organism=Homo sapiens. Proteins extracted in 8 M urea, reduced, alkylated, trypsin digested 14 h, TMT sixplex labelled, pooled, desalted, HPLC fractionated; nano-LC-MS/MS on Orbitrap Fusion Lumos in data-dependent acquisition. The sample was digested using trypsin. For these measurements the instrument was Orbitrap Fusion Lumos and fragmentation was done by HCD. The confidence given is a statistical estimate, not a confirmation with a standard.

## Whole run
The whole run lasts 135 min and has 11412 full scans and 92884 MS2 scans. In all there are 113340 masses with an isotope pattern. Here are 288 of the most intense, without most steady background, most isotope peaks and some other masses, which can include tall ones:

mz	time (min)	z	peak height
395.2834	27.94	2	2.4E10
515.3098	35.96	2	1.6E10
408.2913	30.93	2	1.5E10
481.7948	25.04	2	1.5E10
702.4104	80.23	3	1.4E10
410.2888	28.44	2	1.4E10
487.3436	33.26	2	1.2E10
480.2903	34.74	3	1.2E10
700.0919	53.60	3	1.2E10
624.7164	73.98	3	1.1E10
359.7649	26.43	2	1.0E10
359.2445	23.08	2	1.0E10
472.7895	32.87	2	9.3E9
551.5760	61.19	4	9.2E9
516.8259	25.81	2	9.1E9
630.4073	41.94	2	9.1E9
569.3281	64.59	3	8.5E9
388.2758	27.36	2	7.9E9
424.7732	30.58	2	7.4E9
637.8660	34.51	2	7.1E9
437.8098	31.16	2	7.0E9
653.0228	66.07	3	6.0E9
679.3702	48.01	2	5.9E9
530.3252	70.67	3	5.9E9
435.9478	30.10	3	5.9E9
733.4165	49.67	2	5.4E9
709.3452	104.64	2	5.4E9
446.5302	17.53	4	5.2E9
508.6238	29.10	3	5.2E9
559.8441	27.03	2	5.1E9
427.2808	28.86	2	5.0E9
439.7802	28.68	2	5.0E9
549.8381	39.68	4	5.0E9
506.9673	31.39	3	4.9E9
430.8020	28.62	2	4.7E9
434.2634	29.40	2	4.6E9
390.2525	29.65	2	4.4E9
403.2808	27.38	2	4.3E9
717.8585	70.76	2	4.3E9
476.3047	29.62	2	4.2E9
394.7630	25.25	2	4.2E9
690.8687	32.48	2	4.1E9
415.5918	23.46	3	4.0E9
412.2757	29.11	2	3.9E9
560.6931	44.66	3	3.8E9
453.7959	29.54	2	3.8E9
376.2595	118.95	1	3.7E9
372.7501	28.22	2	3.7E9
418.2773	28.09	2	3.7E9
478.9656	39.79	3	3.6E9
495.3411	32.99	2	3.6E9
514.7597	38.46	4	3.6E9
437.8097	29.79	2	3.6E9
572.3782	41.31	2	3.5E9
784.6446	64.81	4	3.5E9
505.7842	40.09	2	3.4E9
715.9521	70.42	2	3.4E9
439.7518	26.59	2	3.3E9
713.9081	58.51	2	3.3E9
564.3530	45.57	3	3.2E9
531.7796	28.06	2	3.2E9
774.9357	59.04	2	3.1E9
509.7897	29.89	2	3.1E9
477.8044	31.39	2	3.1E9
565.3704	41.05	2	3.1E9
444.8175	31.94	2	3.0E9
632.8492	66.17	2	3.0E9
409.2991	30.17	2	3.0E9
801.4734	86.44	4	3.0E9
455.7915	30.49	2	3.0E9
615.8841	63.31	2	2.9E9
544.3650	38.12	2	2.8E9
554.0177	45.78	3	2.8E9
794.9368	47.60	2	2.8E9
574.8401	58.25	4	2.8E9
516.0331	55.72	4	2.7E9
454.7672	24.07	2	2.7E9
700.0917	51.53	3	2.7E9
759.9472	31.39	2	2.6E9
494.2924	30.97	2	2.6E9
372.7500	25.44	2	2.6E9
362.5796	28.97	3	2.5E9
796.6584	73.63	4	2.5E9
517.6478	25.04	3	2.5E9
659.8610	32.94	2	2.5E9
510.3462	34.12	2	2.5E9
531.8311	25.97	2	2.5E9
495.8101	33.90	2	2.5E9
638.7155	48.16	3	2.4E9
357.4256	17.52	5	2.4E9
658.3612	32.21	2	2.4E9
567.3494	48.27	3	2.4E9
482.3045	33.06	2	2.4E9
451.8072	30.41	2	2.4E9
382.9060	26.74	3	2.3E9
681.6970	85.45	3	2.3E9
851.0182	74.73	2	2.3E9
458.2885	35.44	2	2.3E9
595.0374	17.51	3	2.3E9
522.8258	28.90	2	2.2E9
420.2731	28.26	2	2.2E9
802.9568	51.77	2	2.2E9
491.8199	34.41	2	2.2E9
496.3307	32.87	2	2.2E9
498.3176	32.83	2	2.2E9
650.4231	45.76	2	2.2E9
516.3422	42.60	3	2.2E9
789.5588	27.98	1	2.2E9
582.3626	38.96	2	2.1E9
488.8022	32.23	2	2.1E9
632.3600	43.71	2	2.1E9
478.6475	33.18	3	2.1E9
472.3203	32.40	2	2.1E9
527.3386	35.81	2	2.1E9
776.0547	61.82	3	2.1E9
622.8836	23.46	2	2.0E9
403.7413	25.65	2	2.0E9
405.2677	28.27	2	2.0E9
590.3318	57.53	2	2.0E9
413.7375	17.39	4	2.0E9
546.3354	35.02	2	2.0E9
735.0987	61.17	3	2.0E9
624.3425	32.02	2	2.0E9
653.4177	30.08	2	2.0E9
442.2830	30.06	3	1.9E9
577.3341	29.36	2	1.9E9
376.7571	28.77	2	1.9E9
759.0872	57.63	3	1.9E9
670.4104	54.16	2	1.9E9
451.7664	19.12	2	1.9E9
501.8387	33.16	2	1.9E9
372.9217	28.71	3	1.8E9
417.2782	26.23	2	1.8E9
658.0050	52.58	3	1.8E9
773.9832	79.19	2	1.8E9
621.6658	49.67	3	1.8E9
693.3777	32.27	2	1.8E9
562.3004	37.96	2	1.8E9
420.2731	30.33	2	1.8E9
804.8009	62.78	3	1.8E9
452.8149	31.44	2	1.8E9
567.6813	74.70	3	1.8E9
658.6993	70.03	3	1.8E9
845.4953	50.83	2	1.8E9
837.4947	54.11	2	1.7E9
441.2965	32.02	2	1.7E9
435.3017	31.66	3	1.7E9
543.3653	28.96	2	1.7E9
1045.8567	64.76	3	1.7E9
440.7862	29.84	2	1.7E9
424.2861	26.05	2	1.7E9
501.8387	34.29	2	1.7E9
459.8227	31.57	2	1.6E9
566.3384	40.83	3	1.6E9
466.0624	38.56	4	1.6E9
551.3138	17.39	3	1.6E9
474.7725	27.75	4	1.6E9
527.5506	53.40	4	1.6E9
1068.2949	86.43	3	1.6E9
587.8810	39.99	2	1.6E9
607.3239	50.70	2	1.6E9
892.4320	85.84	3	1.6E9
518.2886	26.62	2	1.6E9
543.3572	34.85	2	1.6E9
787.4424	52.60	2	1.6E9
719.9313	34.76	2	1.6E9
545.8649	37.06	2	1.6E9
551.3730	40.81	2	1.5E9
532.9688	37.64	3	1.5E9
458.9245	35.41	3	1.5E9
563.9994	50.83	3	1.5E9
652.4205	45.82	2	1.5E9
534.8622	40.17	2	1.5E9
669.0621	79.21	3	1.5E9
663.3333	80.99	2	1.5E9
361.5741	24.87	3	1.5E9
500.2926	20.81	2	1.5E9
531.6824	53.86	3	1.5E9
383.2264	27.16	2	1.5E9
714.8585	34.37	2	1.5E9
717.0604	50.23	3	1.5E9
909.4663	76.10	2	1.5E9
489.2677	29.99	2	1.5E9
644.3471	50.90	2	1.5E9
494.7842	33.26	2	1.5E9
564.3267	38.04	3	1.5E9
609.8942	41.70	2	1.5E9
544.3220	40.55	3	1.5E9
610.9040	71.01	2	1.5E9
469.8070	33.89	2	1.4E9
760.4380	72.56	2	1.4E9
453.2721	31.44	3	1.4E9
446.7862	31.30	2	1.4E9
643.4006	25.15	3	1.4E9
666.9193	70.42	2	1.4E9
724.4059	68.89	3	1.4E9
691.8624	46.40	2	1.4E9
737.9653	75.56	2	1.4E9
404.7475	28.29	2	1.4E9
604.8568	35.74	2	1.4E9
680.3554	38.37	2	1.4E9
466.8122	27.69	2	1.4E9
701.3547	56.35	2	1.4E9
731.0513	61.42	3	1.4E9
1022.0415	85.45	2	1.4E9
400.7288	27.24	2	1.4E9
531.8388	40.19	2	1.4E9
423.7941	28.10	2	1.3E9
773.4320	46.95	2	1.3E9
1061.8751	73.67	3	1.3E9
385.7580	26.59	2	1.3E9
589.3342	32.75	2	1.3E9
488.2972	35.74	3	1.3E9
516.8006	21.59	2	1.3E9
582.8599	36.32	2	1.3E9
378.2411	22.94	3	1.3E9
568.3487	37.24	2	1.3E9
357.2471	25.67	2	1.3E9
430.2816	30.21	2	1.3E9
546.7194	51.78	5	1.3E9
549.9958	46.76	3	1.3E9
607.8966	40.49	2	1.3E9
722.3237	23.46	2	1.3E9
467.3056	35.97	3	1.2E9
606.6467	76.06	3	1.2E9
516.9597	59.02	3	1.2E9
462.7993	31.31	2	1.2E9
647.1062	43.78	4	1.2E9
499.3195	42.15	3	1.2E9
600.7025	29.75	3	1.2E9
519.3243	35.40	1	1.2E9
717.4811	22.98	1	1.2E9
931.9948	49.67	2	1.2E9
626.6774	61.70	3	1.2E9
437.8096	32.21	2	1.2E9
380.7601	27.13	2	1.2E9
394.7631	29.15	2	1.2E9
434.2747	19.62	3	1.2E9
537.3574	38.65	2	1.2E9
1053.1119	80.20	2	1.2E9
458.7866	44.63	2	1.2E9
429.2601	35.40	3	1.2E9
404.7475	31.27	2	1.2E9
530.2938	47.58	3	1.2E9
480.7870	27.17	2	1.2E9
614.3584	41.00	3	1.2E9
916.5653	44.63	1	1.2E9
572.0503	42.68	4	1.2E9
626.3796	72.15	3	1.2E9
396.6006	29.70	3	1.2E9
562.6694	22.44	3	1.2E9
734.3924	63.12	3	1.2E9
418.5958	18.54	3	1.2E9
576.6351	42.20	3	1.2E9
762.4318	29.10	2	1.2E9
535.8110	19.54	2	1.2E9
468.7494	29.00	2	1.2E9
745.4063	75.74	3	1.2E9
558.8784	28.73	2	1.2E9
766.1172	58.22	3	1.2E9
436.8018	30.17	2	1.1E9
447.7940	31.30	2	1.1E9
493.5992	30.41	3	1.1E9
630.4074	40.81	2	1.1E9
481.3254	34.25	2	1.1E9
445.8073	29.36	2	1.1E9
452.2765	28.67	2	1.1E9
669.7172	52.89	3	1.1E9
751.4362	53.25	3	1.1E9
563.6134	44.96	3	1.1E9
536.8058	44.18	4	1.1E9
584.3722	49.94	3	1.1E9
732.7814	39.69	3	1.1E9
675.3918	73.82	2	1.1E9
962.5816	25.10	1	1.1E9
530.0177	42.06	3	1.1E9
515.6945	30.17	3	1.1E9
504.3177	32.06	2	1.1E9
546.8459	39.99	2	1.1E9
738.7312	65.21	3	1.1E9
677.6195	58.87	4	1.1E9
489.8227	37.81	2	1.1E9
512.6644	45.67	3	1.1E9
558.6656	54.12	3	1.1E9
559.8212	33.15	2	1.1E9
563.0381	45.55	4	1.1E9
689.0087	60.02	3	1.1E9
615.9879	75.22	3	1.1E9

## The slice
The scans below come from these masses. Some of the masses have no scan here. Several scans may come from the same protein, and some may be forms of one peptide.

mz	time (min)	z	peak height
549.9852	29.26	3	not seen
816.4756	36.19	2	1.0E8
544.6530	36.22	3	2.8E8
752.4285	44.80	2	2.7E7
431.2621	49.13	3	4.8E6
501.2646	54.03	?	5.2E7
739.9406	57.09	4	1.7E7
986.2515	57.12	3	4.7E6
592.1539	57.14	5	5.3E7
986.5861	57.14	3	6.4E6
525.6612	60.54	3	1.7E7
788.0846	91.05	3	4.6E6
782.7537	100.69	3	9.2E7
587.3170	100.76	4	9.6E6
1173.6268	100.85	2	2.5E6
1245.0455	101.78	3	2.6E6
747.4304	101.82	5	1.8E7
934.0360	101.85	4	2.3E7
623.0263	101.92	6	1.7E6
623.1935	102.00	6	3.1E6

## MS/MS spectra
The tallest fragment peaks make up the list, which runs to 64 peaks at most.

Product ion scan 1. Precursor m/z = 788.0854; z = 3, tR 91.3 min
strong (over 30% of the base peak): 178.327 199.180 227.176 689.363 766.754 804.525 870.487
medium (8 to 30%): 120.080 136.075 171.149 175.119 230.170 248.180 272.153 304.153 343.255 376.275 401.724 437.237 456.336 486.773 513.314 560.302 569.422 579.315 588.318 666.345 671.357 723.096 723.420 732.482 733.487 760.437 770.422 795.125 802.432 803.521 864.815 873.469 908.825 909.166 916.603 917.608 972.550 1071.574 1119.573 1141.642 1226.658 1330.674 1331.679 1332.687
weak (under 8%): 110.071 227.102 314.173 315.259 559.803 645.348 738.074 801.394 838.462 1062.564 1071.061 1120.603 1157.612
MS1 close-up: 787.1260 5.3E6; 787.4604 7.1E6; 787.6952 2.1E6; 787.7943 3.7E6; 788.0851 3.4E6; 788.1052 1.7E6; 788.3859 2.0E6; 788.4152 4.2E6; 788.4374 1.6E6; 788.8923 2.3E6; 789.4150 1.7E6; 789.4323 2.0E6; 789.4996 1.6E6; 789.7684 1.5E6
Call: (+229.16)-QMAEIAVNAVLTVADM(+15.99)ERR
Posterior probability: 90%
Alternatives: none close
Source protein: T-complex protein 1 subunit epsilon (CCT5, P48643)
Assigned peaks: 175.12 y1 | 230.17 whole tag | 272.15 y4-CH4SO 2+ | 304.15 y4 2+ | 560.30 b3 | 766.75 parent-CH4SO 3+ | 802.43 b5 | 873.47 b6 | 972.55 b7 | 1157.61 b9

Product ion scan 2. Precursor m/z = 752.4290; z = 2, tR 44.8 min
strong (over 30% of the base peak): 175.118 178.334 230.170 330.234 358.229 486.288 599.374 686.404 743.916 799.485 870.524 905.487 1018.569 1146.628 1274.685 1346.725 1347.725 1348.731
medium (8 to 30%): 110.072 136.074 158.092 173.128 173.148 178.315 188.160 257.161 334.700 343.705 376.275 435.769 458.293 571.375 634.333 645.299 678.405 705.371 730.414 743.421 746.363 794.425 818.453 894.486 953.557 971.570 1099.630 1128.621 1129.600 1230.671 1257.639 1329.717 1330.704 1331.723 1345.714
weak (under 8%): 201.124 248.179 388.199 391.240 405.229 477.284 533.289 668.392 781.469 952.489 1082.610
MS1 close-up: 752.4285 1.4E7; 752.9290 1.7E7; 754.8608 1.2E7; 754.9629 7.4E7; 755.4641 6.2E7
Call: (+229.16)-QQISLATQMVR
Posterior probability: 99%
Alternatives: none close
Source protein: T-complex protein 1 subunit epsilon (CCT5, P48643)
Assigned peaks: 158.09 y1-NH3 | 173.13 IS-CO internal | 175.12 y1 | 201.12 IS internal | 230.17 whole tag | 257.16 y2-NH3 | 330.23 a1 | 358.23 b1 | 388.20 y3-NH3 | 405.23 y3 | 458.29 a2 | 486.29 b2 | 533.29 y4 | 571.38 a3 | 599.37 b3 | 634.33 y5 | 668.39 b4-H2O | 686.40 b4 | 705.37 y6 | 743.42 parent-H2O 2+ | 743.92 parent-NH3 2+ | 781.47 b5-H2O | 799.49 b5 | 818.45 y7 | 870.52 b6 | 905.49 y8 | 953.56 b7-H2O | 971.57 b7 | 1018.57 y9 | 1082.61 b8-NH3 | 1099.63 b8 | 1128.62 y10-H2O | 1129.60 y10-NH3 | 1146.63 y10 | 1230.67 b9

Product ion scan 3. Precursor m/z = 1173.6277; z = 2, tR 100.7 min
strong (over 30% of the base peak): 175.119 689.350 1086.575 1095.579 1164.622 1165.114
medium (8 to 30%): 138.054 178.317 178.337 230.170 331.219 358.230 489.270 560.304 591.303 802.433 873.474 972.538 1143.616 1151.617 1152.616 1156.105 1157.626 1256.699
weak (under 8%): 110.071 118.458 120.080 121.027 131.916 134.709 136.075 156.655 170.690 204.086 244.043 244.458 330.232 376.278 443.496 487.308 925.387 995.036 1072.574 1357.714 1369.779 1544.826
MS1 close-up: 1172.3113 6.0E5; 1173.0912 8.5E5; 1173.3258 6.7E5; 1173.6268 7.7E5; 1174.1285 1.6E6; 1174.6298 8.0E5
Against scan 1, this peptide measures about 15.99 Da lighter. Shared peaks include scan 1's b3, b5, b6, b7, b9 and y1.
Call: (+229.16)-QMAEIAVNAVLTVADMERR
Posterior probability: 99%
Alternatives: none close
Source protein: T-complex protein 1 subunit epsilon (CCT5, P48643)
Assigned peaks: 175.12 y1 | 230.17 whole tag | 330.23 a1 | 331.22 y2 | 358.23 b1 | 489.27 b2 | 560.30 b3 | 591.30 y4 | 689.35 b4 | 802.43 b5 | 873.47 b6 | 972.54 b7 | 995.04 y18 2+ | 1072.57 y9-H2O | 1086.58 b8 | 1157.63 b9 | 1164.62 parent-H2O 2+ | 1165.11 parent-NH3 2+ | 1256.70 b10 | 1357.71 y12-NH3 | 1369.78 b11 | 1544.83 y14

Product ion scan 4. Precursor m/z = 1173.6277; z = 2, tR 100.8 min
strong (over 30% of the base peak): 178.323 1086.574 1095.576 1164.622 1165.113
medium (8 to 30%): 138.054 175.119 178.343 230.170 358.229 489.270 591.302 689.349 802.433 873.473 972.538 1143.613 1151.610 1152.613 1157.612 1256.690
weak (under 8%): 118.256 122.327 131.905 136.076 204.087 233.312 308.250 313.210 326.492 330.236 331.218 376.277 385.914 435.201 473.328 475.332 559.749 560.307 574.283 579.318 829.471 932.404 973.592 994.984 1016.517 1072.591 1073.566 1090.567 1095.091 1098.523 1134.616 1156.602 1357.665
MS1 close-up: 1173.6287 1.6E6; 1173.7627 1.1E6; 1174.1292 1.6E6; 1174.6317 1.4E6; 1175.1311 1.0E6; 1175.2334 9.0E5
Same precursor as scan 3 and at about the same time. Recurring here: that scan's b6, b7, b8, b9, b10, y1, y2 and y4.
Call: (+229.16)-QMAEIAVNAVLTVADMERR
Posterior probability: 99%
Alternatives: none close
Source protein: T-complex protein 1 subunit epsilon (CCT5, P48643)
Assigned peaks: 175.12 y1 | 230.17 whole tag | 313.21 y2-H2O | 330.24 a1 | 331.22 y2 | 358.23 b1 | 489.27 b2 | 560.31 b3 | 574.28 y4-NH3 | 591.30 y4 | 689.35 b4 | 802.43 b5 | 873.47 b6 | 972.54 b7 | 1086.57 b8 | 1090.57 y9 | 1157.61 b9 | 1164.62 parent-H2O 2+ | 1165.11 parent-NH3 2+ | 1256.69 b10

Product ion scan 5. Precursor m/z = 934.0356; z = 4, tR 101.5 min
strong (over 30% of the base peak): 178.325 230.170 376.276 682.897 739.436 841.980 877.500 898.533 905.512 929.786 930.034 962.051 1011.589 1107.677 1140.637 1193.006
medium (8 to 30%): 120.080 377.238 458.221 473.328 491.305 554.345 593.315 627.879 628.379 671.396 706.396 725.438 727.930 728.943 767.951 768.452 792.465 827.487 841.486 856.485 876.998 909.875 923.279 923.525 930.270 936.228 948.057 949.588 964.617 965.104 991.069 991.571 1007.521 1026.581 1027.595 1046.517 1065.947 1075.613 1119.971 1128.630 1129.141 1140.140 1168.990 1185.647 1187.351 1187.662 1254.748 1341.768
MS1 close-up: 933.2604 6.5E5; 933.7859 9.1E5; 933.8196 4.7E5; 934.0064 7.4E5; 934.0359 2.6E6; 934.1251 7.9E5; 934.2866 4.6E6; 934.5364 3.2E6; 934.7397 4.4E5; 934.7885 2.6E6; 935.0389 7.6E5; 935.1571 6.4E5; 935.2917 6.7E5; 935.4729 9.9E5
Call: (+229.16)-FSELTAEK(+229.16)LGFAGLVQEISFGTTK(+229.16)DK(+229.16)
Posterior probability: 99%
Alternatives: none close
Source protein: T-complex protein 1 subunit epsilon (CCT5, P48643)
Assigned peaks: 120.08 Imm-F | 230.17 whole tag | 376.28 y1 | 377.24 b1 | 458.22 QEIS internal | 491.31 y2 | 554.35 y6 2+ | 593.32 b3 | 627.88 y7 2+ | 628.38 y7 2+ isotope | 671.40 y8 2+ | 682.90 b8 2+ | 706.40 b4 | 727.93 y9 2+ | 739.44 b9 2+ | 767.95 b10 2+ | 768.45 b10 2+ isotope | 792.47 y10 2+ | 841.49 b11 2+ | 841.98 b11 2+ isotope | 856.49 y11 2+ | 877.00 b12 2+ | 877.50 b12 2+ isotope | 905.51 b13 2+ | 929.79 parent-NH3 4+ | 930.03 parent-NH3 4+ isotope | 962.05 b14 2+ | 991.07 y14 2+ | 991.57 y14 2+ isotope | 1007.52 b7 | 1011.59 b15 2+ | 1026.58 y15 2+ | 1075.61 b16 2+ | 1107.68 y6 | 1119.97 b25 3+ | 1128.63 y17 2+ | 1129.14 y17 2+ isotope | 1140.14 b17 2+ | 1140.64 b17 2+ isotope | 1187.66 b18-H2O 2+ | 1254.75 y7 | 1341.77 y8

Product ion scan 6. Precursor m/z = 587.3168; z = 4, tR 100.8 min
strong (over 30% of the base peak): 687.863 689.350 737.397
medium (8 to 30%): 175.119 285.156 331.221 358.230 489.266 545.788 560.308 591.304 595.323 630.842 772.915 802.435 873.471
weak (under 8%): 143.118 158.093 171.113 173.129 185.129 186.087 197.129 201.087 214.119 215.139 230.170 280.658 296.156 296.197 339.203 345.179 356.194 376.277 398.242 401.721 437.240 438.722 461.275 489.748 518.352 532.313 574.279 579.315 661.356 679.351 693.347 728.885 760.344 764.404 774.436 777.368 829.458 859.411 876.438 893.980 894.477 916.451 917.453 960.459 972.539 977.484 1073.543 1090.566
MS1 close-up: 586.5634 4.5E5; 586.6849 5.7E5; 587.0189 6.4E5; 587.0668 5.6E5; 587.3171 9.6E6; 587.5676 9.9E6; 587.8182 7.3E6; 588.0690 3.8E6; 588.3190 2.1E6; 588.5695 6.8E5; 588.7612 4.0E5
Same neutral mass as scan 3, in a different charge state and at about the same time. Shared peaks include scan 3's b3, b4, b5, b6, b7, y1, y2 and y4.
Call: (+229.16)-QMAEIAVNAVLTVADMERR
Posterior probability: 99%
Alternatives: none close
Source protein: T-complex protein 1 subunit epsilon (CCT5, P48643)
Assigned peaks: 143.12 AV-CO internal | 158.09 y1-NH3 | 171.11 AV internal | 175.12 y1 | 185.13 IA internal | 186.09 NA internal | 197.13 LT-H2O internal | 201.09 AE internal | 214.12 VN internal | 215.14 LT internal | 230.17 whole tag | 285.16 AVN internal | 296.16 y4 2+ | 331.22 y2 | 356.19 AVNA internal | 358.23 b1 | 398.24 IAVN internal | 438.72 y7 2+ | 461.28 a2 | 489.27 b2 | 532.31 a3 | 545.79 y9 2+ | 560.31 b3 | 574.28 y4-NH3 | 591.30 y4 | 595.32 y10 2+ | 630.84 y11 2+ | 661.36 a4 | 679.35 y12-NH3 2+ | 687.86 y12 2+ | 689.35 b4 | 728.89 y13-NH3 2+ | 737.40 y13 2+ | 760.34 y6-NH3 | 764.40 y14-NH3 2+ | 772.92 y14 2+ | 774.44 a5 | 777.37 y6 | 802.44 b5 | 829.46 y15 2+ | 859.41 y7-NH3 | 873.47 b6 | 876.44 y7 | 893.98 y16 2+ | 894.48 y16 2+ isotope | 960.46 y8-NH3 | 972.54 b7 | 977.48 y8 | 1073.54 y9-NH3 | 1090.57 y9

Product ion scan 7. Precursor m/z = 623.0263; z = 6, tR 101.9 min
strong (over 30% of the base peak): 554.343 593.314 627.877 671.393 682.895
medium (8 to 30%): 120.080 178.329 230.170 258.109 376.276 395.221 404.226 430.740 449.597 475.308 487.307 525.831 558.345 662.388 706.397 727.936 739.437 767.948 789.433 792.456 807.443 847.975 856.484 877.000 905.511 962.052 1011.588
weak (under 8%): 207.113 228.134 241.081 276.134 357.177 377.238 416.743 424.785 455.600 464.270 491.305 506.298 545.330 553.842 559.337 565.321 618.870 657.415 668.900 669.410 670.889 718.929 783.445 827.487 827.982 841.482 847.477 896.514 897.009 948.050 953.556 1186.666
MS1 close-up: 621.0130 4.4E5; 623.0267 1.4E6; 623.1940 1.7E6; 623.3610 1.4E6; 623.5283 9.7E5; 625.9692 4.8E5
The same neutral mass as scan 5, at another charge and at about the same time. Shared peaks include scan 5's y1, y2, y6 2+, y7 2+, y8 2+, y9 2+, y10 2+ and y11 2+.
Call: (+229.16)-FSELTAEK(+229.16)LGFAGLVQEISFGTTK(+229.16)DK(+229.16)
Posterior probability: 99%
Alternatives: none close
Source protein: T-complex protein 1 subunit epsilon (CCT5, P48643)
Assigned peaks: 120.08 Imm-F | 228.13 VQ internal | 230.17 whole tag | 258.11 QE internal | 276.13 GFA internal | 357.18 VQE internal | 376.28 y1 | 377.24 b1 | 424.79 y3 2+ | 464.27 b2 | 475.31 y4 2+ | 487.31 EK(+229.16) internal | 491.31 y2 | 525.83 y5 2+ | 554.34 y6 2+ | 558.35 AEK(+229.16) internal | 565.32 a3 | 593.31 b3 | 618.87 y7-H2O 2+ | 627.88 y7 2+ | 657.42 EK(+229.16)LG internal | 662.39 y8-H2O 2+ | 671.39 y8 2+ | 682.90 b8 2+ | 706.40 b4 | 718.93 y9-H2O 2+ | 727.94 y9 2+ | 739.44 b9 2+ | 767.95 b10 2+ | 783.45 y10-H2O 2+ | 789.43 b5-H2O | 792.46 y10 2+ | 807.44 b5 | 841.48 b11 2+ | 847.48 y11-H2O 2+ | 847.98 y11-NH3 2+ | 856.48 y11 2+ | 877.00 b12 2+ | 896.51 b13-H2O 2+ | 897.01 b13-H2O 2+ isotope | 905.51 b13 2+ | 962.05 b14 2+ | 1011.59 b15 2+

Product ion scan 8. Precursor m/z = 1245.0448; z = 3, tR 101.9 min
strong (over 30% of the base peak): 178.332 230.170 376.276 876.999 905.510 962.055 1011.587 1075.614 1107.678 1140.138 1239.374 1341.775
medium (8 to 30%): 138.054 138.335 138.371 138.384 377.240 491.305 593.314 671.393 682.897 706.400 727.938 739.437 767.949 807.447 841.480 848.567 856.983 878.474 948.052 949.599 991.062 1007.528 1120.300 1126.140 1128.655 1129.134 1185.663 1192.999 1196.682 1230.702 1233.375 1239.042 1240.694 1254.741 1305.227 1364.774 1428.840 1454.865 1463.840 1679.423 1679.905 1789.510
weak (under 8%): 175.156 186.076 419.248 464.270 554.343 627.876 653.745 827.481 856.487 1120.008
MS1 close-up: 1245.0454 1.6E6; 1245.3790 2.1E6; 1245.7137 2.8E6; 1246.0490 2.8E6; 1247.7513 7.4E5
Same neutral mass as scan 5, in a different charge state and at about the same time. Recurring here: that scan's y6 2+, y7, y7 2+, y8, y8 2+, y9 2+, y11 2+ and y14 2+.
Call: (+229.16)-FSELTAEK(+229.16)LGFAGLVQEISFGTTK(+229.16)DK(+229.16)
Posterior probability: 99%
Alternatives: none close
Source protein: T-complex protein 1 subunit epsilon (CCT5, P48643)
Assigned peaks: 230.17 whole tag | 376.28 y1 | 377.24 b1 | 464.27 b2 | 491.31 y2 | 554.34 y6 2+ | 593.31 b3 | 627.88 y7 2+ | 671.39 y8 2+ | 682.90 b8 2+ | 706.40 b4 | 727.94 y9 2+ | 739.44 b9 2+ | 767.95 b10 2+ | 807.45 b5 | 841.48 b11 2+ | 848.57 y3 | 856.49 y11 2+ | 856.98 y11 2+ isotope | 877.00 b12 2+ | 878.47 b6 | 905.51 b13 2+ | 949.60 y4 | 962.06 b14 2+ | 991.06 y14 2+ | 1007.53 b7 | 1011.59 b15 2+ | 1075.61 b16 2+ | 1107.68 y6 | 1140.14 b17 2+ | 1196.68 b18 2+ | 1239.04 parent-H2O 3+ | 1239.37 parent-NH3 3+ | 1254.74 y7 | 1305.23 b20-NH3 2+ | 1341.78 y8 | 1364.77 b8 | 1454.87 y9 | 1463.84 y21 2+ | 1679.42 b25 2+

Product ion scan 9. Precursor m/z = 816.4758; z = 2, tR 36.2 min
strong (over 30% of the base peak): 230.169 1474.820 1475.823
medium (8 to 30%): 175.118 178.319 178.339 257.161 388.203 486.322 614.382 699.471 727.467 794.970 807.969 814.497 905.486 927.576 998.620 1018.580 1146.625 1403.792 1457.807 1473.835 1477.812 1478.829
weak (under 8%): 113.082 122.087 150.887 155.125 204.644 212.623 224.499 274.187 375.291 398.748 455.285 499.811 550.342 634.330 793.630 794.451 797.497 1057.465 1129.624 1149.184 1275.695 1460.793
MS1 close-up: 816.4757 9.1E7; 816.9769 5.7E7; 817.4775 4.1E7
Against scan 2, this peptide measures about 128.09 Da heavier. The peaks in common include that scan's y1, y5, y8, y9 and y10. Moved by the same mass: that scan's b1 to 486.32 (b2 here), b2 to 614.38 (b3 here), b3 to 727.47 (b4 here), b4 to 814.50 (b5 here), b5 to 927.58 (b6 here).
Call: K(+229.16)QQISLATQMVR
Posterior probability: 95%
Alternatives: none close
Source protein: T-complex protein 1 subunit epsilon (CCT5, P48643)
Assigned peaks: 175.12 y1 | 230.17 whole tag | 257.16 y2-NH3 | 274.19 y2 | 388.20 y3-NH3 | 455.29 b6-H2O 2+ | 486.32 b2 | 499.81 b7 2+ | 550.34 b8 2+ | 614.38 b3 | 634.33 y5 | 699.47 a4 | 727.47 b4 | 807.97 parent-NH3 2+ | 814.50 b5 | 905.49 y8 | 927.58 b6 | 998.62 b7 | 1018.58 y9 | 1146.63 y10 | 1457.81 b11

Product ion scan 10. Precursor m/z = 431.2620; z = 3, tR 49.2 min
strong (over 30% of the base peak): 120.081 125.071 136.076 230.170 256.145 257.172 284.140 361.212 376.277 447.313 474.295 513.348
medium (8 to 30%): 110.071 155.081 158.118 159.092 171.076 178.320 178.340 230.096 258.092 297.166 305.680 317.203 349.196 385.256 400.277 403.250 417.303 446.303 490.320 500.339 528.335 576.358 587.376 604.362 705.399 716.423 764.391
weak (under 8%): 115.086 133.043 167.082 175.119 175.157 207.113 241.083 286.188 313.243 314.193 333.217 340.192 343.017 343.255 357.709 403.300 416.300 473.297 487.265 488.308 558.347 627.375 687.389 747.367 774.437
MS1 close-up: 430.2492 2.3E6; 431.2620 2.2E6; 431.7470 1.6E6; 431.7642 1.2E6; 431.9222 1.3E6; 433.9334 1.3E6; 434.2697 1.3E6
Call: (+229.16)-MIIEEAK(+229.16)
Posterior probability: 65%
Alternatives: (+229.16)-MLLEEAK(+229.16) [35%]
Source protein: T-complex protein 1 subunit epsilon (CCT5, P48643) (or a close relative)
Assigned peaks for the leading candidate: 230.17 whole tag | 333.22 a1 | 361.21 b1 | 376.28 y1 | 446.30 a2 | 447.31 y2 | 474.30 b2 | 558.35 y3-H2O | 576.36 y3 | 587.38 b3 | 687.39 y4-H2O | 705.40 y4 | 716.42 b4

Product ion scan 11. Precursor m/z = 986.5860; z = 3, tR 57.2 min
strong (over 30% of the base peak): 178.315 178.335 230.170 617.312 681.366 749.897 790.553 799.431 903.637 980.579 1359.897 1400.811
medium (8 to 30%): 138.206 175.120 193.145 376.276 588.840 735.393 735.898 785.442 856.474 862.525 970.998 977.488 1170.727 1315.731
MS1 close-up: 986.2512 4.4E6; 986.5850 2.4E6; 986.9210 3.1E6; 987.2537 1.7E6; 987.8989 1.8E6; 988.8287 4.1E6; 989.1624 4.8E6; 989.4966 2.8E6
Call: (+229.16)-GTNDMK(+229.16)QQHVIETLIGK(+229.16)K(+229.16) selected as M+1
Posterior probability: 90%
Alternatives: none close
Source protein: T-complex protein 1 subunit epsilon (CCT5, P48643)
Assigned peaks: 230.17 whole tag | 376.28 y1 | 617.31 b4 | 681.37 b8 2+ | 749.90 b9 2+ | 790.55 y3 | 799.43 b10 2+ | 903.64 y4 | 980.58 parent-NH3 3+ | 1170.73 y14 2+ | 1359.90 y8

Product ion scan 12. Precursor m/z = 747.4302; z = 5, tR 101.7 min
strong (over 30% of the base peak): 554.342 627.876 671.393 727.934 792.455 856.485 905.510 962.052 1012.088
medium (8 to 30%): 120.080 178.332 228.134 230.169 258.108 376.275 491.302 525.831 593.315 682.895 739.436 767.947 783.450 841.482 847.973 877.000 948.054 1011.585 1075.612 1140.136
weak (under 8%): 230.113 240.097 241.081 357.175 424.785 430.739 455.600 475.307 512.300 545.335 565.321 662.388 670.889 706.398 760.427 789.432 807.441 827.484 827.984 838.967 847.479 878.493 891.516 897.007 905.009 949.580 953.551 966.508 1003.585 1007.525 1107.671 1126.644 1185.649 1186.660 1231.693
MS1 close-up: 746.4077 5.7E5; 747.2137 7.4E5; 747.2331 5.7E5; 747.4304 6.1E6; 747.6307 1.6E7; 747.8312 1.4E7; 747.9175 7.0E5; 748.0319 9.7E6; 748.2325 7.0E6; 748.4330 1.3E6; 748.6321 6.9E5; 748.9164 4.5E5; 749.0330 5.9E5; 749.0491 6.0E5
Same neutral mass as scan 7, at another charge and at about the same time. Shared peaks include scan 7's y4 2+, y5 2+, y6 2+, y7 2+, y8 2+, y9 2+, y10 2+ and y11 2+.
Call: (+229.16)-FSELTAEK(+229.16)LGFAGLVQEISFGTTK(+229.16)DK(+229.16)
Posterior probability: 99%
Alternatives: none close
Source protein: T-complex protein 1 subunit epsilon (CCT5, P48643)
Assigned peaks: 120.08 Imm-F | 228.13 VQ internal | 230.11 QE-CO internal | 230.17 whole tag | 240.10 QE-H2O internal | 258.11 QE internal | 357.18 VQE internal | 376.28 y1 | 424.79 y3 2+ | 475.31 y4 2+ | 491.30 y2 | 525.83 y5 2+ | 545.34 y6-H2O 2+ | 554.34 y6 2+ | 565.32 a3 | 593.32 b3 | 627.88 y7 2+ | 662.39 y8-H2O 2+ | 671.39 y8 2+ | 682.90 b8 2+ | 706.40 b4 | 727.93 y9 2+ | 739.44 b9 2+ | 767.95 b10 2+ | 783.45 y10-H2O 2+ | 789.43 b5-H2O | 792.46 y10 2+ | 807.44 b5 | 841.48 b11 2+ | 847.48 y11-H2O 2+ | 847.97 y11-NH3 2+ | 856.49 y11 2+ | 877.00 b12 2+ | 905.51 b13 2+ | 962.05 b14 2+ | 1007.53 b7 | 1011.59 b15 2+ | 1012.09 b15 2+ isotope | 1075.61 b16 2+ | 1107.67 y6 | 1140.14 b17 2+ | 1231.69 b19-NH3 2+

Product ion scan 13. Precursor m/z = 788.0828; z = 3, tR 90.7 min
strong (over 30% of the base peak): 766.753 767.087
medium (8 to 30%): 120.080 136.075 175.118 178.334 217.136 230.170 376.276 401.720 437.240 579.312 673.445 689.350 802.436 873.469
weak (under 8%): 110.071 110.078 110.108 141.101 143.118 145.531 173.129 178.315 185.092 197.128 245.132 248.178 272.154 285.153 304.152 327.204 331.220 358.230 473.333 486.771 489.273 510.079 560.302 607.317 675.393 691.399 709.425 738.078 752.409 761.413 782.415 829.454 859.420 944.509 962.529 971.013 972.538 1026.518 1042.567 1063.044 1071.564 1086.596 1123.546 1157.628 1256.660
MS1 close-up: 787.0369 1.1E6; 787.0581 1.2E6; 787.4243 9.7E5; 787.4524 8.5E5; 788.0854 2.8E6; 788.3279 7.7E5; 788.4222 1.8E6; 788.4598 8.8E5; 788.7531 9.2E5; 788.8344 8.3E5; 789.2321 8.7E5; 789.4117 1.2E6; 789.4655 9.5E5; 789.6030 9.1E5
The same precursor as scan 1. Recurring here: that scan's b3, b5, b6, b7, b9, y1 and y4 2+.
Call: (+229.16)-QMAEIAVNAVLTVADM(+15.99)ERR
Posterior probability: 99%
Alternatives: none close
Source protein: T-complex protein 1 subunit epsilon (CCT5, P48643)
Assigned peaks: 175.12 y1 | 230.17 whole tag | 272.15 y4-CH4SO 2+ | 304.15 y4 2+ | 331.22 y2 | 358.23 b1 | 489.27 b2 | 560.30 b3 | 689.35 b4 | 766.75 parent-CH4SO 3+ | 782.42 parent-NH3 3+ | 802.44 b5 | 873.47 b6 | 972.54 b7 | 1042.57 y9-CH4SO | 1086.60 b8 | 1157.63 b9

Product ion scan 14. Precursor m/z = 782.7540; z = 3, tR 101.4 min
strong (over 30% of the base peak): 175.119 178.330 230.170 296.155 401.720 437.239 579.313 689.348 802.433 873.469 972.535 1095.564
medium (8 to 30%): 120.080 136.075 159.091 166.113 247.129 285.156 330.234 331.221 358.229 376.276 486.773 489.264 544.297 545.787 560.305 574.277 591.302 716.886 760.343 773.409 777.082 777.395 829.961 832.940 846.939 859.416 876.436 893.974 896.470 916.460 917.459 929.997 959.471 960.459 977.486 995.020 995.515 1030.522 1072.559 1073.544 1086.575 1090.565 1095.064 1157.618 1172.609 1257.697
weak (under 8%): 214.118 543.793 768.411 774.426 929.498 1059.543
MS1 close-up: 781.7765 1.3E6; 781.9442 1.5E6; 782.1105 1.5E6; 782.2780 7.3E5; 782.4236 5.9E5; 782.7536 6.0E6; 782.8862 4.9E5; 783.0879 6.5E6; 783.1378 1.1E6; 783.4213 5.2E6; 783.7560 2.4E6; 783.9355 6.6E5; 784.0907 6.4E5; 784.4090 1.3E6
The same neutral mass as scan 3, at another charge. The peaks in common include that scan's b6, b7, b8, b9, y1, y2, y4 and y18 2+.
Call: (+229.16)-QMAEIAVNAVLTVADMERR
Posterior probability: 99%
Alternatives: none close
Source protein: T-complex protein 1 subunit epsilon (CCT5, P48643)
Assigned peaks: 166.11 y2 2+ | 175.12 y1 | 214.12 VN internal | 230.17 whole tag | 285.16 AVN internal | 296.16 y4 2+ | 330.23 a1 | 331.22 y2 | 358.23 b1 | 489.26 b2 | 545.79 y9 2+ | 560.31 b3 | 574.28 y4-NH3 | 591.30 y4 | 689.35 b4 | 760.34 y6-NH3 | 777.08 parent-NH3 3+ | 802.43 b5 | 859.42 y7-NH3 | 873.47 b6 | 876.44 y7 | 893.97 y16 2+ | 929.50 y17 2+ | 930.00 y17 2+ isotope | 959.47 y8-H2O | 960.46 y8-NH3 | 972.54 b7 | 977.49 y8 | 995.02 y18 2+ | 995.52 y18 2+ isotope | 1072.56 y9-H2O | 1073.54 y9-NH3 | 1086.58 b8 | 1090.57 y9 | 1157.62 b9 | 1172.61 y10-NH3

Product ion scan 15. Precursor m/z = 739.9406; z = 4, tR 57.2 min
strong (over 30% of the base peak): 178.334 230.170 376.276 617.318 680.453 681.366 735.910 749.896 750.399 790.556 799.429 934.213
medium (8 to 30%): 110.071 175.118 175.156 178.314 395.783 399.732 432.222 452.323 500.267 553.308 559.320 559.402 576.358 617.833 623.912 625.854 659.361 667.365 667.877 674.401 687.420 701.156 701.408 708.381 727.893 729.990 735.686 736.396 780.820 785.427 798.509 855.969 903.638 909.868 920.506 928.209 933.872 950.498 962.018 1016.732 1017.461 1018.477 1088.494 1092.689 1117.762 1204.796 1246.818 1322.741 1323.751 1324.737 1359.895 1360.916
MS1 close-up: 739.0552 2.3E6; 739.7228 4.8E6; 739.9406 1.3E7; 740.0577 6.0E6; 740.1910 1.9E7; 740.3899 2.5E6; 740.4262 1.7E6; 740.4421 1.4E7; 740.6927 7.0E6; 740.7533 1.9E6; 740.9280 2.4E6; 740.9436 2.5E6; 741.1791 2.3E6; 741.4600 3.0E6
Call: (+229.16)-GTNDMK(+229.16)QQHVIETLIGK(+229.16)K(+229.16)
Posterior probability: 99%
Alternatives: none close
Source protein: T-complex protein 1 subunit epsilon (CCT5, P48643)
Assigned peaks: 110.07 Imm-H | 230.17 whole tag | 376.28 y1 | 395.78 y3 2+ | 452.32 y4 2+ | 500.27 b9 3+ | 553.31 b6 2+ | 617.32 b4 | 623.91 y7 2+ | 680.45 y8 2+ | 681.37 b8 2+ | 729.99 y9 2+ | 735.69 parent-NH3 4+ | 749.90 b9 2+ | 750.40 b9 2+ isotope | 780.82 y14 3+ | 790.56 y3 | 798.51 y10 2+ | 799.43 b10 2+ | 855.97 b11 2+ | 903.64 y4 | 920.51 b12 2+ | 962.02 b13-H2O 2+ | 1016.73 y5 | 1117.76 y6 | 1246.82 y7 | 1359.90 y8

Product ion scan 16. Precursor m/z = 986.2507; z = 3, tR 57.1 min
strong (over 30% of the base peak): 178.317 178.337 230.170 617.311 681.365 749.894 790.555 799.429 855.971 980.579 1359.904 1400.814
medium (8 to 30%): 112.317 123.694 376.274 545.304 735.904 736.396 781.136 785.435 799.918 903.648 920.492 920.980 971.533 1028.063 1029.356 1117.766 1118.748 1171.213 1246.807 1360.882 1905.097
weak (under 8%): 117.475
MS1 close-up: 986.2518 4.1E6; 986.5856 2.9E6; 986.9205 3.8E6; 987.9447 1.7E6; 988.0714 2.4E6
The same neutral mass as scan 15, at another charge and at about the same time. The peaks in common include that scan's b11 2+, b12 2+, y1, y3, y4, y6, y7 and y8.
Call: (+229.16)-GTNDMK(+229.16)QQHVIETLIGK(+229.16)K(+229.16)
Posterior probability: 99%
Alternatives: none close
Source protein: T-complex protein 1 subunit epsilon (CCT5, P48643)
Assigned peaks: 230.17 whole tag | 376.27 y1 | 617.31 b4 | 681.37 b8 2+ | 749.89 b9 2+ | 790.56 y3 | 799.43 b10 2+ | 855.97 b11 2+ | 903.65 y4 | 920.49 b12 2+ | 980.58 parent-NH3 3+ | 1117.77 y6 | 1246.81 y7 | 1359.90 y8

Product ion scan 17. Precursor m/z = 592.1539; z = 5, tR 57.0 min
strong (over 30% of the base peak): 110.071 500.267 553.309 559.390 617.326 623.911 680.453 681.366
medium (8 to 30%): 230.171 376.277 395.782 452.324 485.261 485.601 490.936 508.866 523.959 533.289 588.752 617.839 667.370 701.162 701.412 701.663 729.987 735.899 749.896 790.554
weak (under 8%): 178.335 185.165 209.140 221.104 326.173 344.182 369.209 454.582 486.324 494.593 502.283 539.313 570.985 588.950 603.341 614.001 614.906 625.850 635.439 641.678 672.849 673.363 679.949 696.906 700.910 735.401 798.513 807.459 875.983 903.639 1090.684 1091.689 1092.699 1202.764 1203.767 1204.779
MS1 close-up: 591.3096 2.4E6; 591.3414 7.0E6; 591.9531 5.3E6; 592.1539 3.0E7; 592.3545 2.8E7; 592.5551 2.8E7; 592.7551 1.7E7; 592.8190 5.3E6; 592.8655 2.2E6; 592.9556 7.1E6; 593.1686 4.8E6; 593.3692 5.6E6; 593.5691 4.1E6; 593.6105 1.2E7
The same neutral mass as scan 15, at another charge and at about the same time. Recurring here: that scan's y3, y3 2+, y4, y4 2+, y7 2+, y8 2+, y9 2+ and y10 2+.
Call: (+229.16)-GTNDMK(+229.16)QQHVIETLIGK(+229.16)K(+229.16)
Posterior probability: 99%
Alternatives: none close
Source protein: T-complex protein 1 subunit epsilon (CCT5, P48643)
Assigned peaks: 110.07 Imm-H | 230.17 whole tag | 326.17 IET-H2O internal | 344.18 IET internal | 376.28 y1 | 395.78 y3 2+ | 452.32 y4 2+ | 485.26 b3-NH3 | 486.32 K(+229.16)Q internal | 500.27 b9 3+ | 502.28 b3 | 508.87 y5 2+ | 533.29 b10 3+ | 553.31 b6 2+ | 559.39 y6 2+ | 570.99 b11 3+ | 588.75 parent-NH3 5+ | 588.95 parent-NH3 5+ isotope | 614.00 b12 3+ | 614.91 y7-H2O 2+ | 623.91 y7 2+ | 672.85 b8-NH3 2+ | 680.45 y8 2+ | 681.37 b8 2+ | 729.99 y9 2+ | 749.90 b9 2+ | 790.55 y3 | 798.51 y10 2+ | 903.64 y4

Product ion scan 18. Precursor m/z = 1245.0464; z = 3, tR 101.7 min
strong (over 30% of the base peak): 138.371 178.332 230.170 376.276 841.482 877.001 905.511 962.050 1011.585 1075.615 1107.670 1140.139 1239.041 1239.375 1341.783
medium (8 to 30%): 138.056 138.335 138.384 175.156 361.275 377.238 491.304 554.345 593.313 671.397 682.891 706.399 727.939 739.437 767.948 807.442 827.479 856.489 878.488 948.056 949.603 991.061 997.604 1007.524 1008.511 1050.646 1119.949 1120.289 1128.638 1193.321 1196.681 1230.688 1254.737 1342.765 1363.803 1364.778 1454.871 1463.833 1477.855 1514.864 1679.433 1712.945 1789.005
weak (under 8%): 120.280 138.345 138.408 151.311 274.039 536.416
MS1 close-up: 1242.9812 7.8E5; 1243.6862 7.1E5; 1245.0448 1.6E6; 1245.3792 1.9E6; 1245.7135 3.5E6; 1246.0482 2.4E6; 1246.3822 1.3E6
The same neutral mass as scan 12, in a different charge state and at about the same time. Recurring here: scan 12's b17 2+, y1, y2, y6, y6 2+, y8 2+, y9 2+ and y11 2+.
Call: (+229.16)-FSELTAEK(+229.16)LGFAGLVQEISFGTTK(+229.16)DK(+229.16)
Posterior probability: 99%
Alternatives: none close
Source protein: T-complex protein 1 subunit epsilon (CCT5, P48643)
Assigned peaks: 230.17 whole tag | 376.28 y1 | 377.24 b1 | 491.30 y2 | 554.35 y6 2+ | 593.31 b3 | 671.40 y8 2+ | 682.89 b8 2+ | 706.40 b4 | 727.94 y9 2+ | 739.44 b9 2+ | 767.95 b10 2+ | 807.44 b5 | 841.48 b11 2+ | 856.49 y11 2+ | 877.00 b12 2+ | 878.49 b6 | 905.51 b13 2+ | 949.60 y4 | 962.05 b14 2+ | 991.06 y14 2+ | 1007.52 b7 | 1011.59 b15 2+ | 1050.65 y5 | 1075.62 b16 2+ | 1107.67 y6 | 1128.64 y17 2+ | 1140.14 b17 2+ | 1196.68 b18 2+ | 1239.04 parent-H2O 3+ | 1239.38 parent-NH3 3+ | 1254.74 y7 | 1341.78 y8 | 1363.80 y19 2+ | 1364.78 b8 | 1454.87 y9 | 1463.83 y21 2+ | 1477.86 b9 | 1679.43 b25 2+

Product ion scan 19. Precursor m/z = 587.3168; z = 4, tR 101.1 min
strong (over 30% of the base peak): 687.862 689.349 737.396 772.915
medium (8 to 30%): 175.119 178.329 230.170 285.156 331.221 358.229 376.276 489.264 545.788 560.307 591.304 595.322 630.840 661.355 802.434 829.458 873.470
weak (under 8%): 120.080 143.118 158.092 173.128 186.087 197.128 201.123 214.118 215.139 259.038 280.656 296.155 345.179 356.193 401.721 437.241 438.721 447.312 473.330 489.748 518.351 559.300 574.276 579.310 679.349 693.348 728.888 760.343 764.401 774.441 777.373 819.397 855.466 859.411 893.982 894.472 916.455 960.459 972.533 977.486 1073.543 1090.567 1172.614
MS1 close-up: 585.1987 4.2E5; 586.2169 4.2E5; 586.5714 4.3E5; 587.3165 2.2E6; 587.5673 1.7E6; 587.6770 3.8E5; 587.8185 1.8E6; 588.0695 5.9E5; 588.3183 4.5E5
The same precursor as scan 6 and at about the same time. The peaks in common include scan 6's y9 2+, y10 2+, y11 2+, y12 2+, y13 2+, y14 2+, y15 2+ and y16 2+.
Call: (+229.16)-QMAEIAVNAVLTVADMERR
Posterior probability: 99%
Alternatives: none close
Source protein: T-complex protein 1 subunit epsilon (CCT5, P48643)
Assigned peaks: 158.09 y1-NH3 | 173.13 TV-CO internal | 175.12 y1 | 186.09 NA internal | 197.13 LT-H2O internal | 201.12 TV internal | 214.12 VN internal | 215.14 LT internal | 230.17 whole tag | 285.16 AVN internal | 296.16 y4 2+ | 331.22 y2 | 356.19 AVNA internal | 358.23 b1 | 438.72 y7 2+ | 489.26 b2 | 545.79 y9 2+ | 560.31 b3 | 574.28 y4-NH3 | 591.30 y4 | 595.32 y10 2+ | 630.84 y11 2+ | 661.36 a4 | 679.35 y12-NH3 2+ | 687.86 y12 2+ | 689.35 b4 | 728.89 y13-NH3 2+ | 737.40 y13 2+ | 760.34 y6-NH3 | 764.40 y14-NH3 2+ | 772.92 y14 2+ | 774.44 a5 | 777.37 y6 | 802.43 b5 | 829.46 y15 2+ | 855.47 b6-H2O | 859.41 y7-NH3 | 873.47 b6 | 893.98 y16 2+ | 960.46 y8-NH3 | 972.53 b7 | 977.49 y8 | 1073.54 y9-NH3 | 1090.57 y9 | 1172.61 y10-NH3

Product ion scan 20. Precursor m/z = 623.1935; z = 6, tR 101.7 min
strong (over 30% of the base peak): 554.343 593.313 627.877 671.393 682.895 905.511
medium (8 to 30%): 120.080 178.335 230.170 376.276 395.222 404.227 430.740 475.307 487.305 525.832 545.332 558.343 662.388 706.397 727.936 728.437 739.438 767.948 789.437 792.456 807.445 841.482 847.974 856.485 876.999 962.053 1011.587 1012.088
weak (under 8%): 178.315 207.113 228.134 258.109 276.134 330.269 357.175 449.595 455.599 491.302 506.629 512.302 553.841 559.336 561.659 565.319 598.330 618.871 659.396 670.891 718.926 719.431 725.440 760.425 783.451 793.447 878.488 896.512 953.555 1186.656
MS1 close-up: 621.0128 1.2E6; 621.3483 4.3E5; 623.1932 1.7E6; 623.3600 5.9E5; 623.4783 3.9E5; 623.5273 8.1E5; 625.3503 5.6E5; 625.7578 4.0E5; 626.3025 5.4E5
Call: (+229.16)-FSELTAEK(+229.16)LGFAGLVQEISFGTTK(+229.16)DK(+229.16) selected as M+1
Posterior probability: 99%
Alternatives: none close
Source protein: T-complex protein 1 subunit epsilon (CCT5, P48643)
Assigned peaks: 120.08 Imm-F | 228.13 VQ internal | 230.17 whole tag | 258.11 QE internal | 276.13 GFA internal | 357.18 VQE internal | 376.28 y1 | 475.31 y4 2+ | 487.31 EK(+229.16) internal | 491.30 y2 | 525.83 y5 2+ | 545.33 y6-H2O 2+ | 554.34 y6 2+ | 558.34 AEK(+229.16) internal | 565.32 a3 | 593.31 b3 | 618.87 y7-H2O 2+ | 627.88 y7 2+ | 659.40 TAEK(+229.16) internal | 662.39 y8-H2O 2+ | 671.39 y8 2+ | 682.90 b8 2+ | 706.40 b4 | 718.93 y9-H2O 2+ | 719.43 y9-H2O 2+ isotope | 727.94 y9 2+ | 728.44 y9 2+ isotope | 739.44 b9 2+ | 767.95 b10 2+ | 783.45 y10-H2O 2+ | 789.44 b5-H2O | 792.46 y10 2+ | 807.45 b5 | 841.48 b11 2+ | 847.97 y11-NH3 2+ | 856.49 y11 2+ | 877.00 b12 2+ | 878.49 b6 | 896.51 b13-H2O 2+ | 905.51 b13 2+ | 962.05 b14 2+ | 1011.59 b15 2+ | 1012.09 b15 2+ isotope

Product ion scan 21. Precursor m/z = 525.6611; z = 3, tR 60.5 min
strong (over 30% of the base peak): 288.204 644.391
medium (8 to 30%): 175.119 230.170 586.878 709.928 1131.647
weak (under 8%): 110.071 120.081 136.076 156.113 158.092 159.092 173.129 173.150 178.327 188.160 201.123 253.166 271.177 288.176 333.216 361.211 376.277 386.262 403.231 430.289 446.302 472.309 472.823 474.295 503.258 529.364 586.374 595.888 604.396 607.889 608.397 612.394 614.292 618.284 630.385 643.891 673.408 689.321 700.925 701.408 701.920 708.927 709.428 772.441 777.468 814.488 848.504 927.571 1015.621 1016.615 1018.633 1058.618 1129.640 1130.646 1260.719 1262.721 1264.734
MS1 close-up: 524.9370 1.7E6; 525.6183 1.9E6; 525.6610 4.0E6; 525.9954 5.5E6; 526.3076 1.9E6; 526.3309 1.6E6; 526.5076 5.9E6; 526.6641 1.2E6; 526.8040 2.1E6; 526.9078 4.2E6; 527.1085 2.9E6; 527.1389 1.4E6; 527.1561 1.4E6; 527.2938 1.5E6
Call: (+229.16)-MILK(+229.16)IDDIR
Posterior probability: 99%
Alternatives: none close
Source protein: T-complex protein 1 subunit epsilon (CCT5, P48643)
Assigned peaks: 158.09 y1-NH3 | 175.12 y1 | 230.17 whole tag | 271.18 y2-NH3 | 288.20 y2 | 333.22 a1 | 361.21 b1 | 403.23 y3 | 446.30 a2 | 472.82 b4 2+ | 474.30 b2 | 529.36 b5 2+ | 586.37 K(+229.16)ID internal | 586.88 b6 2+ | 607.89 y8 2+ | 644.39 b7 2+ | 701.41 K(+229.16)IDD internal

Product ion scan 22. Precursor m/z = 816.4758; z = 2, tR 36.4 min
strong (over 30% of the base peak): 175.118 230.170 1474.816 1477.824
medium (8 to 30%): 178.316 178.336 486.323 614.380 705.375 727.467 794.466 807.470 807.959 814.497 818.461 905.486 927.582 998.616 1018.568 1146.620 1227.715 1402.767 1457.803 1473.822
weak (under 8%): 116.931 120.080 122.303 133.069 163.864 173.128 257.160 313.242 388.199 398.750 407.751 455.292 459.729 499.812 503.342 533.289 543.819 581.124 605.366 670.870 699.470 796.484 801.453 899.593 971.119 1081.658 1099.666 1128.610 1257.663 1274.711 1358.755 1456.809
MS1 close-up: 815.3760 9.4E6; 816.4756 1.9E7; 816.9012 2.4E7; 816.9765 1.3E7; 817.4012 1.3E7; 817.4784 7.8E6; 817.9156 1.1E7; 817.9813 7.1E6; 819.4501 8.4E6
The same precursor as scan 9 and at about the same time. Recurring here: scan 9's b5, b6, b7, b7 2+, y1, y8, y9 and y10.
Call: K(+229.16)QQISLATQMVR
Posterior probability: 98%
Alternatives: none close
Source protein: T-complex protein 1 subunit epsilon (CCT5, P48643)
Assigned peaks: 175.12 y1 | 230.17 whole tag | 257.16 y2-NH3 | 388.20 y3-NH3 | 455.29 b6-H2O 2+ | 486.32 b2 | 499.81 b7 2+ | 533.29 y4 | 605.37 b9-H2O 2+ | 614.38 b3 | 699.47 a4 | 705.38 y6 | 727.47 b4 | 796.48 b5-H2O | 807.47 parent-H2O 2+ | 807.96 parent-NH3 2+ | 814.50 b5 | 818.46 y7 | 905.49 y8 | 927.58 b6 | 998.62 b7 | 1018.57 y9 | 1081.66 b8-H2O | 1099.67 b8 | 1128.61 y10-H2O | 1146.62 y10 | 1227.72 b9 | 1257.66 y11-NH3 | 1358.76 b10

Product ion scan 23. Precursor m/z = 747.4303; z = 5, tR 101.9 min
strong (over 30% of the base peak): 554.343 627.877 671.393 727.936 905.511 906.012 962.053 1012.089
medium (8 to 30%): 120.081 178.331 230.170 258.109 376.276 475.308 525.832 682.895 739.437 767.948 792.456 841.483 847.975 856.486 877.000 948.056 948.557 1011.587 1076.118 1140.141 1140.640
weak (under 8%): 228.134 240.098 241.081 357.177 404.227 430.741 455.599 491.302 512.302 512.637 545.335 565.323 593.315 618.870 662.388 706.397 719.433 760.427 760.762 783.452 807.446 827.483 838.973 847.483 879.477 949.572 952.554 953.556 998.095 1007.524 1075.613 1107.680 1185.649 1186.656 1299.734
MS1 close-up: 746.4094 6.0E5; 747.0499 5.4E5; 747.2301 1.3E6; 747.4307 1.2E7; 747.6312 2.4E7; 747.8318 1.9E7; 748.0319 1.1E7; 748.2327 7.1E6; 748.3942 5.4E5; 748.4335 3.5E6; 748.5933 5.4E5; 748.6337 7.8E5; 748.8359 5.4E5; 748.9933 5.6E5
Same precursor as scan 12 and at about the same time. Shared peaks include that scan's y5 2+, y6, y6 2+, y7 2+, y8 2+, y9 2+, y10 2+ and y11 2+.
Call: (+229.16)-FSELTAEK(+229.16)LGFAGLVQEISFGTTK(+229.16)DK(+229.16)
Posterior probability: 99%
Alternatives: none close
Source protein: T-complex protein 1 subunit epsilon (CCT5, P48643)
Assigned peaks: 120.08 Imm-F | 228.13 VQ internal | 230.17 whole tag | 240.10 QE-H2O internal | 258.11 QE internal | 357.18 VQE internal | 376.28 y1 | 475.31 y4 2+ | 491.30 y2 | 525.83 y5 2+ | 545.34 y6-H2O 2+ | 554.34 y6 2+ | 565.32 a3 | 593.32 b3 | 618.87 y7-H2O 2+ | 627.88 y7 2+ | 662.39 y8-H2O 2+ | 671.39 y8 2+ | 682.90 b8 2+ | 706.40 b4 | 727.94 y9 2+ | 739.44 b9 2+ | 767.95 b10 2+ | 783.45 y10-H2O 2+ | 792.46 y10 2+ | 807.45 b5 | 841.48 b11 2+ | 847.48 y11-H2O 2+ | 847.98 y11-NH3 2+ | 856.49 y11 2+ | 877.00 b12 2+ | 905.51 b13 2+ | 906.01 y12 2+ | 952.55 y20 3+ | 962.05 b14 2+ | 1007.52 b7 | 1011.59 b15 2+ | 1012.09 b15 2+ isotope | 1075.61 b16 2+ | 1076.12 b16 2+ isotope | 1107.68 y6 | 1140.14 b17 2+ | 1140.64 b17 2+ isotope

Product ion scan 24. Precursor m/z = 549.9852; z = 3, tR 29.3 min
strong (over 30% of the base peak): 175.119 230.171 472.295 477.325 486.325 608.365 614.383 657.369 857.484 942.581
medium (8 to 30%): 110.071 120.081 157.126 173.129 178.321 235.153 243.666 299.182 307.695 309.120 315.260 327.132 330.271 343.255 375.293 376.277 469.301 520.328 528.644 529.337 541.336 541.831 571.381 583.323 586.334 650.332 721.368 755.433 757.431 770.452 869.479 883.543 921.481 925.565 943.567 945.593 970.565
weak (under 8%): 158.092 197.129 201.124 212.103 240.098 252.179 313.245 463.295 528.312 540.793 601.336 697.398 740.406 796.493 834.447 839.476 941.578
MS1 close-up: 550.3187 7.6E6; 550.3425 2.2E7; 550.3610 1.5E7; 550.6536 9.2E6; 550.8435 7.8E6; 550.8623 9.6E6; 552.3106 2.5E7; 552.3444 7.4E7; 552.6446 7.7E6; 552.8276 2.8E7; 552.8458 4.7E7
Relative to scan 9, this peptide measures about 16.00 Da heavier. Shared peaks include that scan's b2, b3 and y1. Shifted by that mass: that scan's y5 to 650.33, y8 to 921.48.
Call: K(+229.16)QQISLATQM(+15.99)VR
Posterior probability: 80%
Alternatives: (+229.16)-KQQISLATQM(+15.99)VR [5%]
Source protein: T-complex protein 1 subunit epsilon (CCT5, P48643)
Assigned peaks for the leading candidate: 158.09 y1-NH3 | 175.12 y1 | 230.17 whole tag | 235.15 b2-NH3 2+ | 243.67 b2 2+ | 299.18 b3-NH3 2+ | 307.70 b3 2+ | 330.27 a1 | 469.30 b2-NH3 | 486.33 b2 | 541.34 b8-H2O 2+ | 586.33 y5-CH4SO | 614.38 b3 | 650.33 y5 | 657.37 y6-CH4SO | 721.37 y6 | 770.45 y7-CH4SO | 796.49 b5-H2O | 834.45 y7 | 857.48 y8-CH4SO | 921.48 y8 | 970.57 y9-CH4SO

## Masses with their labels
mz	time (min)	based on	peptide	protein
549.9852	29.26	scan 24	K(+229.16)QQISLATQM(+15.99)VR (site uncertain)	CCT5
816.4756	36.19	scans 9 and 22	K(+229.16)QQISLATQMVR	CCT5
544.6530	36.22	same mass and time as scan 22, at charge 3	K(+229.16)QQISLATQMVR	CCT5
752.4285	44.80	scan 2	(+229.16)-QQISLATQMVR	CCT5
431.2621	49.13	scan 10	(+229.16)-MIIEEAK(+229.16) (I or L uncertain)	CCT5 (or a close relative)
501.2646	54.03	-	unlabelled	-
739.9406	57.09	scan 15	(+229.16)-GTNDMK(+229.16)QQHVIETLIGK(+229.16)K(+229.16)	CCT5
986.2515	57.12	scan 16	(+229.16)-GTNDMK(+229.16)QQHVIETLIGK(+229.16)K(+229.16)	CCT5
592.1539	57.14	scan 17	(+229.16)-GTNDMK(+229.16)QQHVIETLIGK(+229.16)K(+229.16)	CCT5
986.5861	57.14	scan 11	(+229.16)-GTNDMK(+229.16)QQHVIETLIGK(+229.16)K(+229.16) selected as M+1	CCT5
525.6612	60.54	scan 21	(+229.16)-MILK(+229.16)IDDIR	CCT5
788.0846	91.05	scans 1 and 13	(+229.16)-QMAEIAVNAVLTVADM(+15.99)ERR	CCT5
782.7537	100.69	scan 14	(+229.16)-QMAEIAVNAVLTVADMERR	CCT5
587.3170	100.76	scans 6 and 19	(+229.16)-QMAEIAVNAVLTVADMERR	CCT5
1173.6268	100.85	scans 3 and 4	(+229.16)-QMAEIAVNAVLTVADMERR	CCT5
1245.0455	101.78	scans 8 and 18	(+229.16)-FSELTAEK(+229.16)LGFAGLVQEISFGTTK(+229.16)DK(+229.16)	CCT5
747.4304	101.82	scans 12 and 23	(+229.16)-FSELTAEK(+229.16)LGFAGLVQEISFGTTK(+229.16)DK(+229.16)	CCT5
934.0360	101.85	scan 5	(+229.16)-FSELTAEK(+229.16)LGFAGLVQEISFGTTK(+229.16)DK(+229.16)	CCT5
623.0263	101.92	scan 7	(+229.16)-FSELTAEK(+229.16)LGFAGLVQEISFGTTK(+229.16)DK(+229.16)	CCT5
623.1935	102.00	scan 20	(+229.16)-FSELTAEK(+229.16)LGFAGLVQEISFGTTK(+229.16)DK(+229.16) selected as M+1	CCT5

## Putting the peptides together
- Scans 1, 2, 3, 4, 5, 6, 7, 8, 9, 10, 11, 12, 13, 14, 15, 16, 17, 18, 19, 20, 21, 22, 23 and 24: 7 peptides of T-complex protein 1 subunit epsilon (CCT5, P48643). These scans cover residues 184-202, 345-370, 393-399 and 497-534 of its 541 residues. 1 of the peptides could also come from a close relative.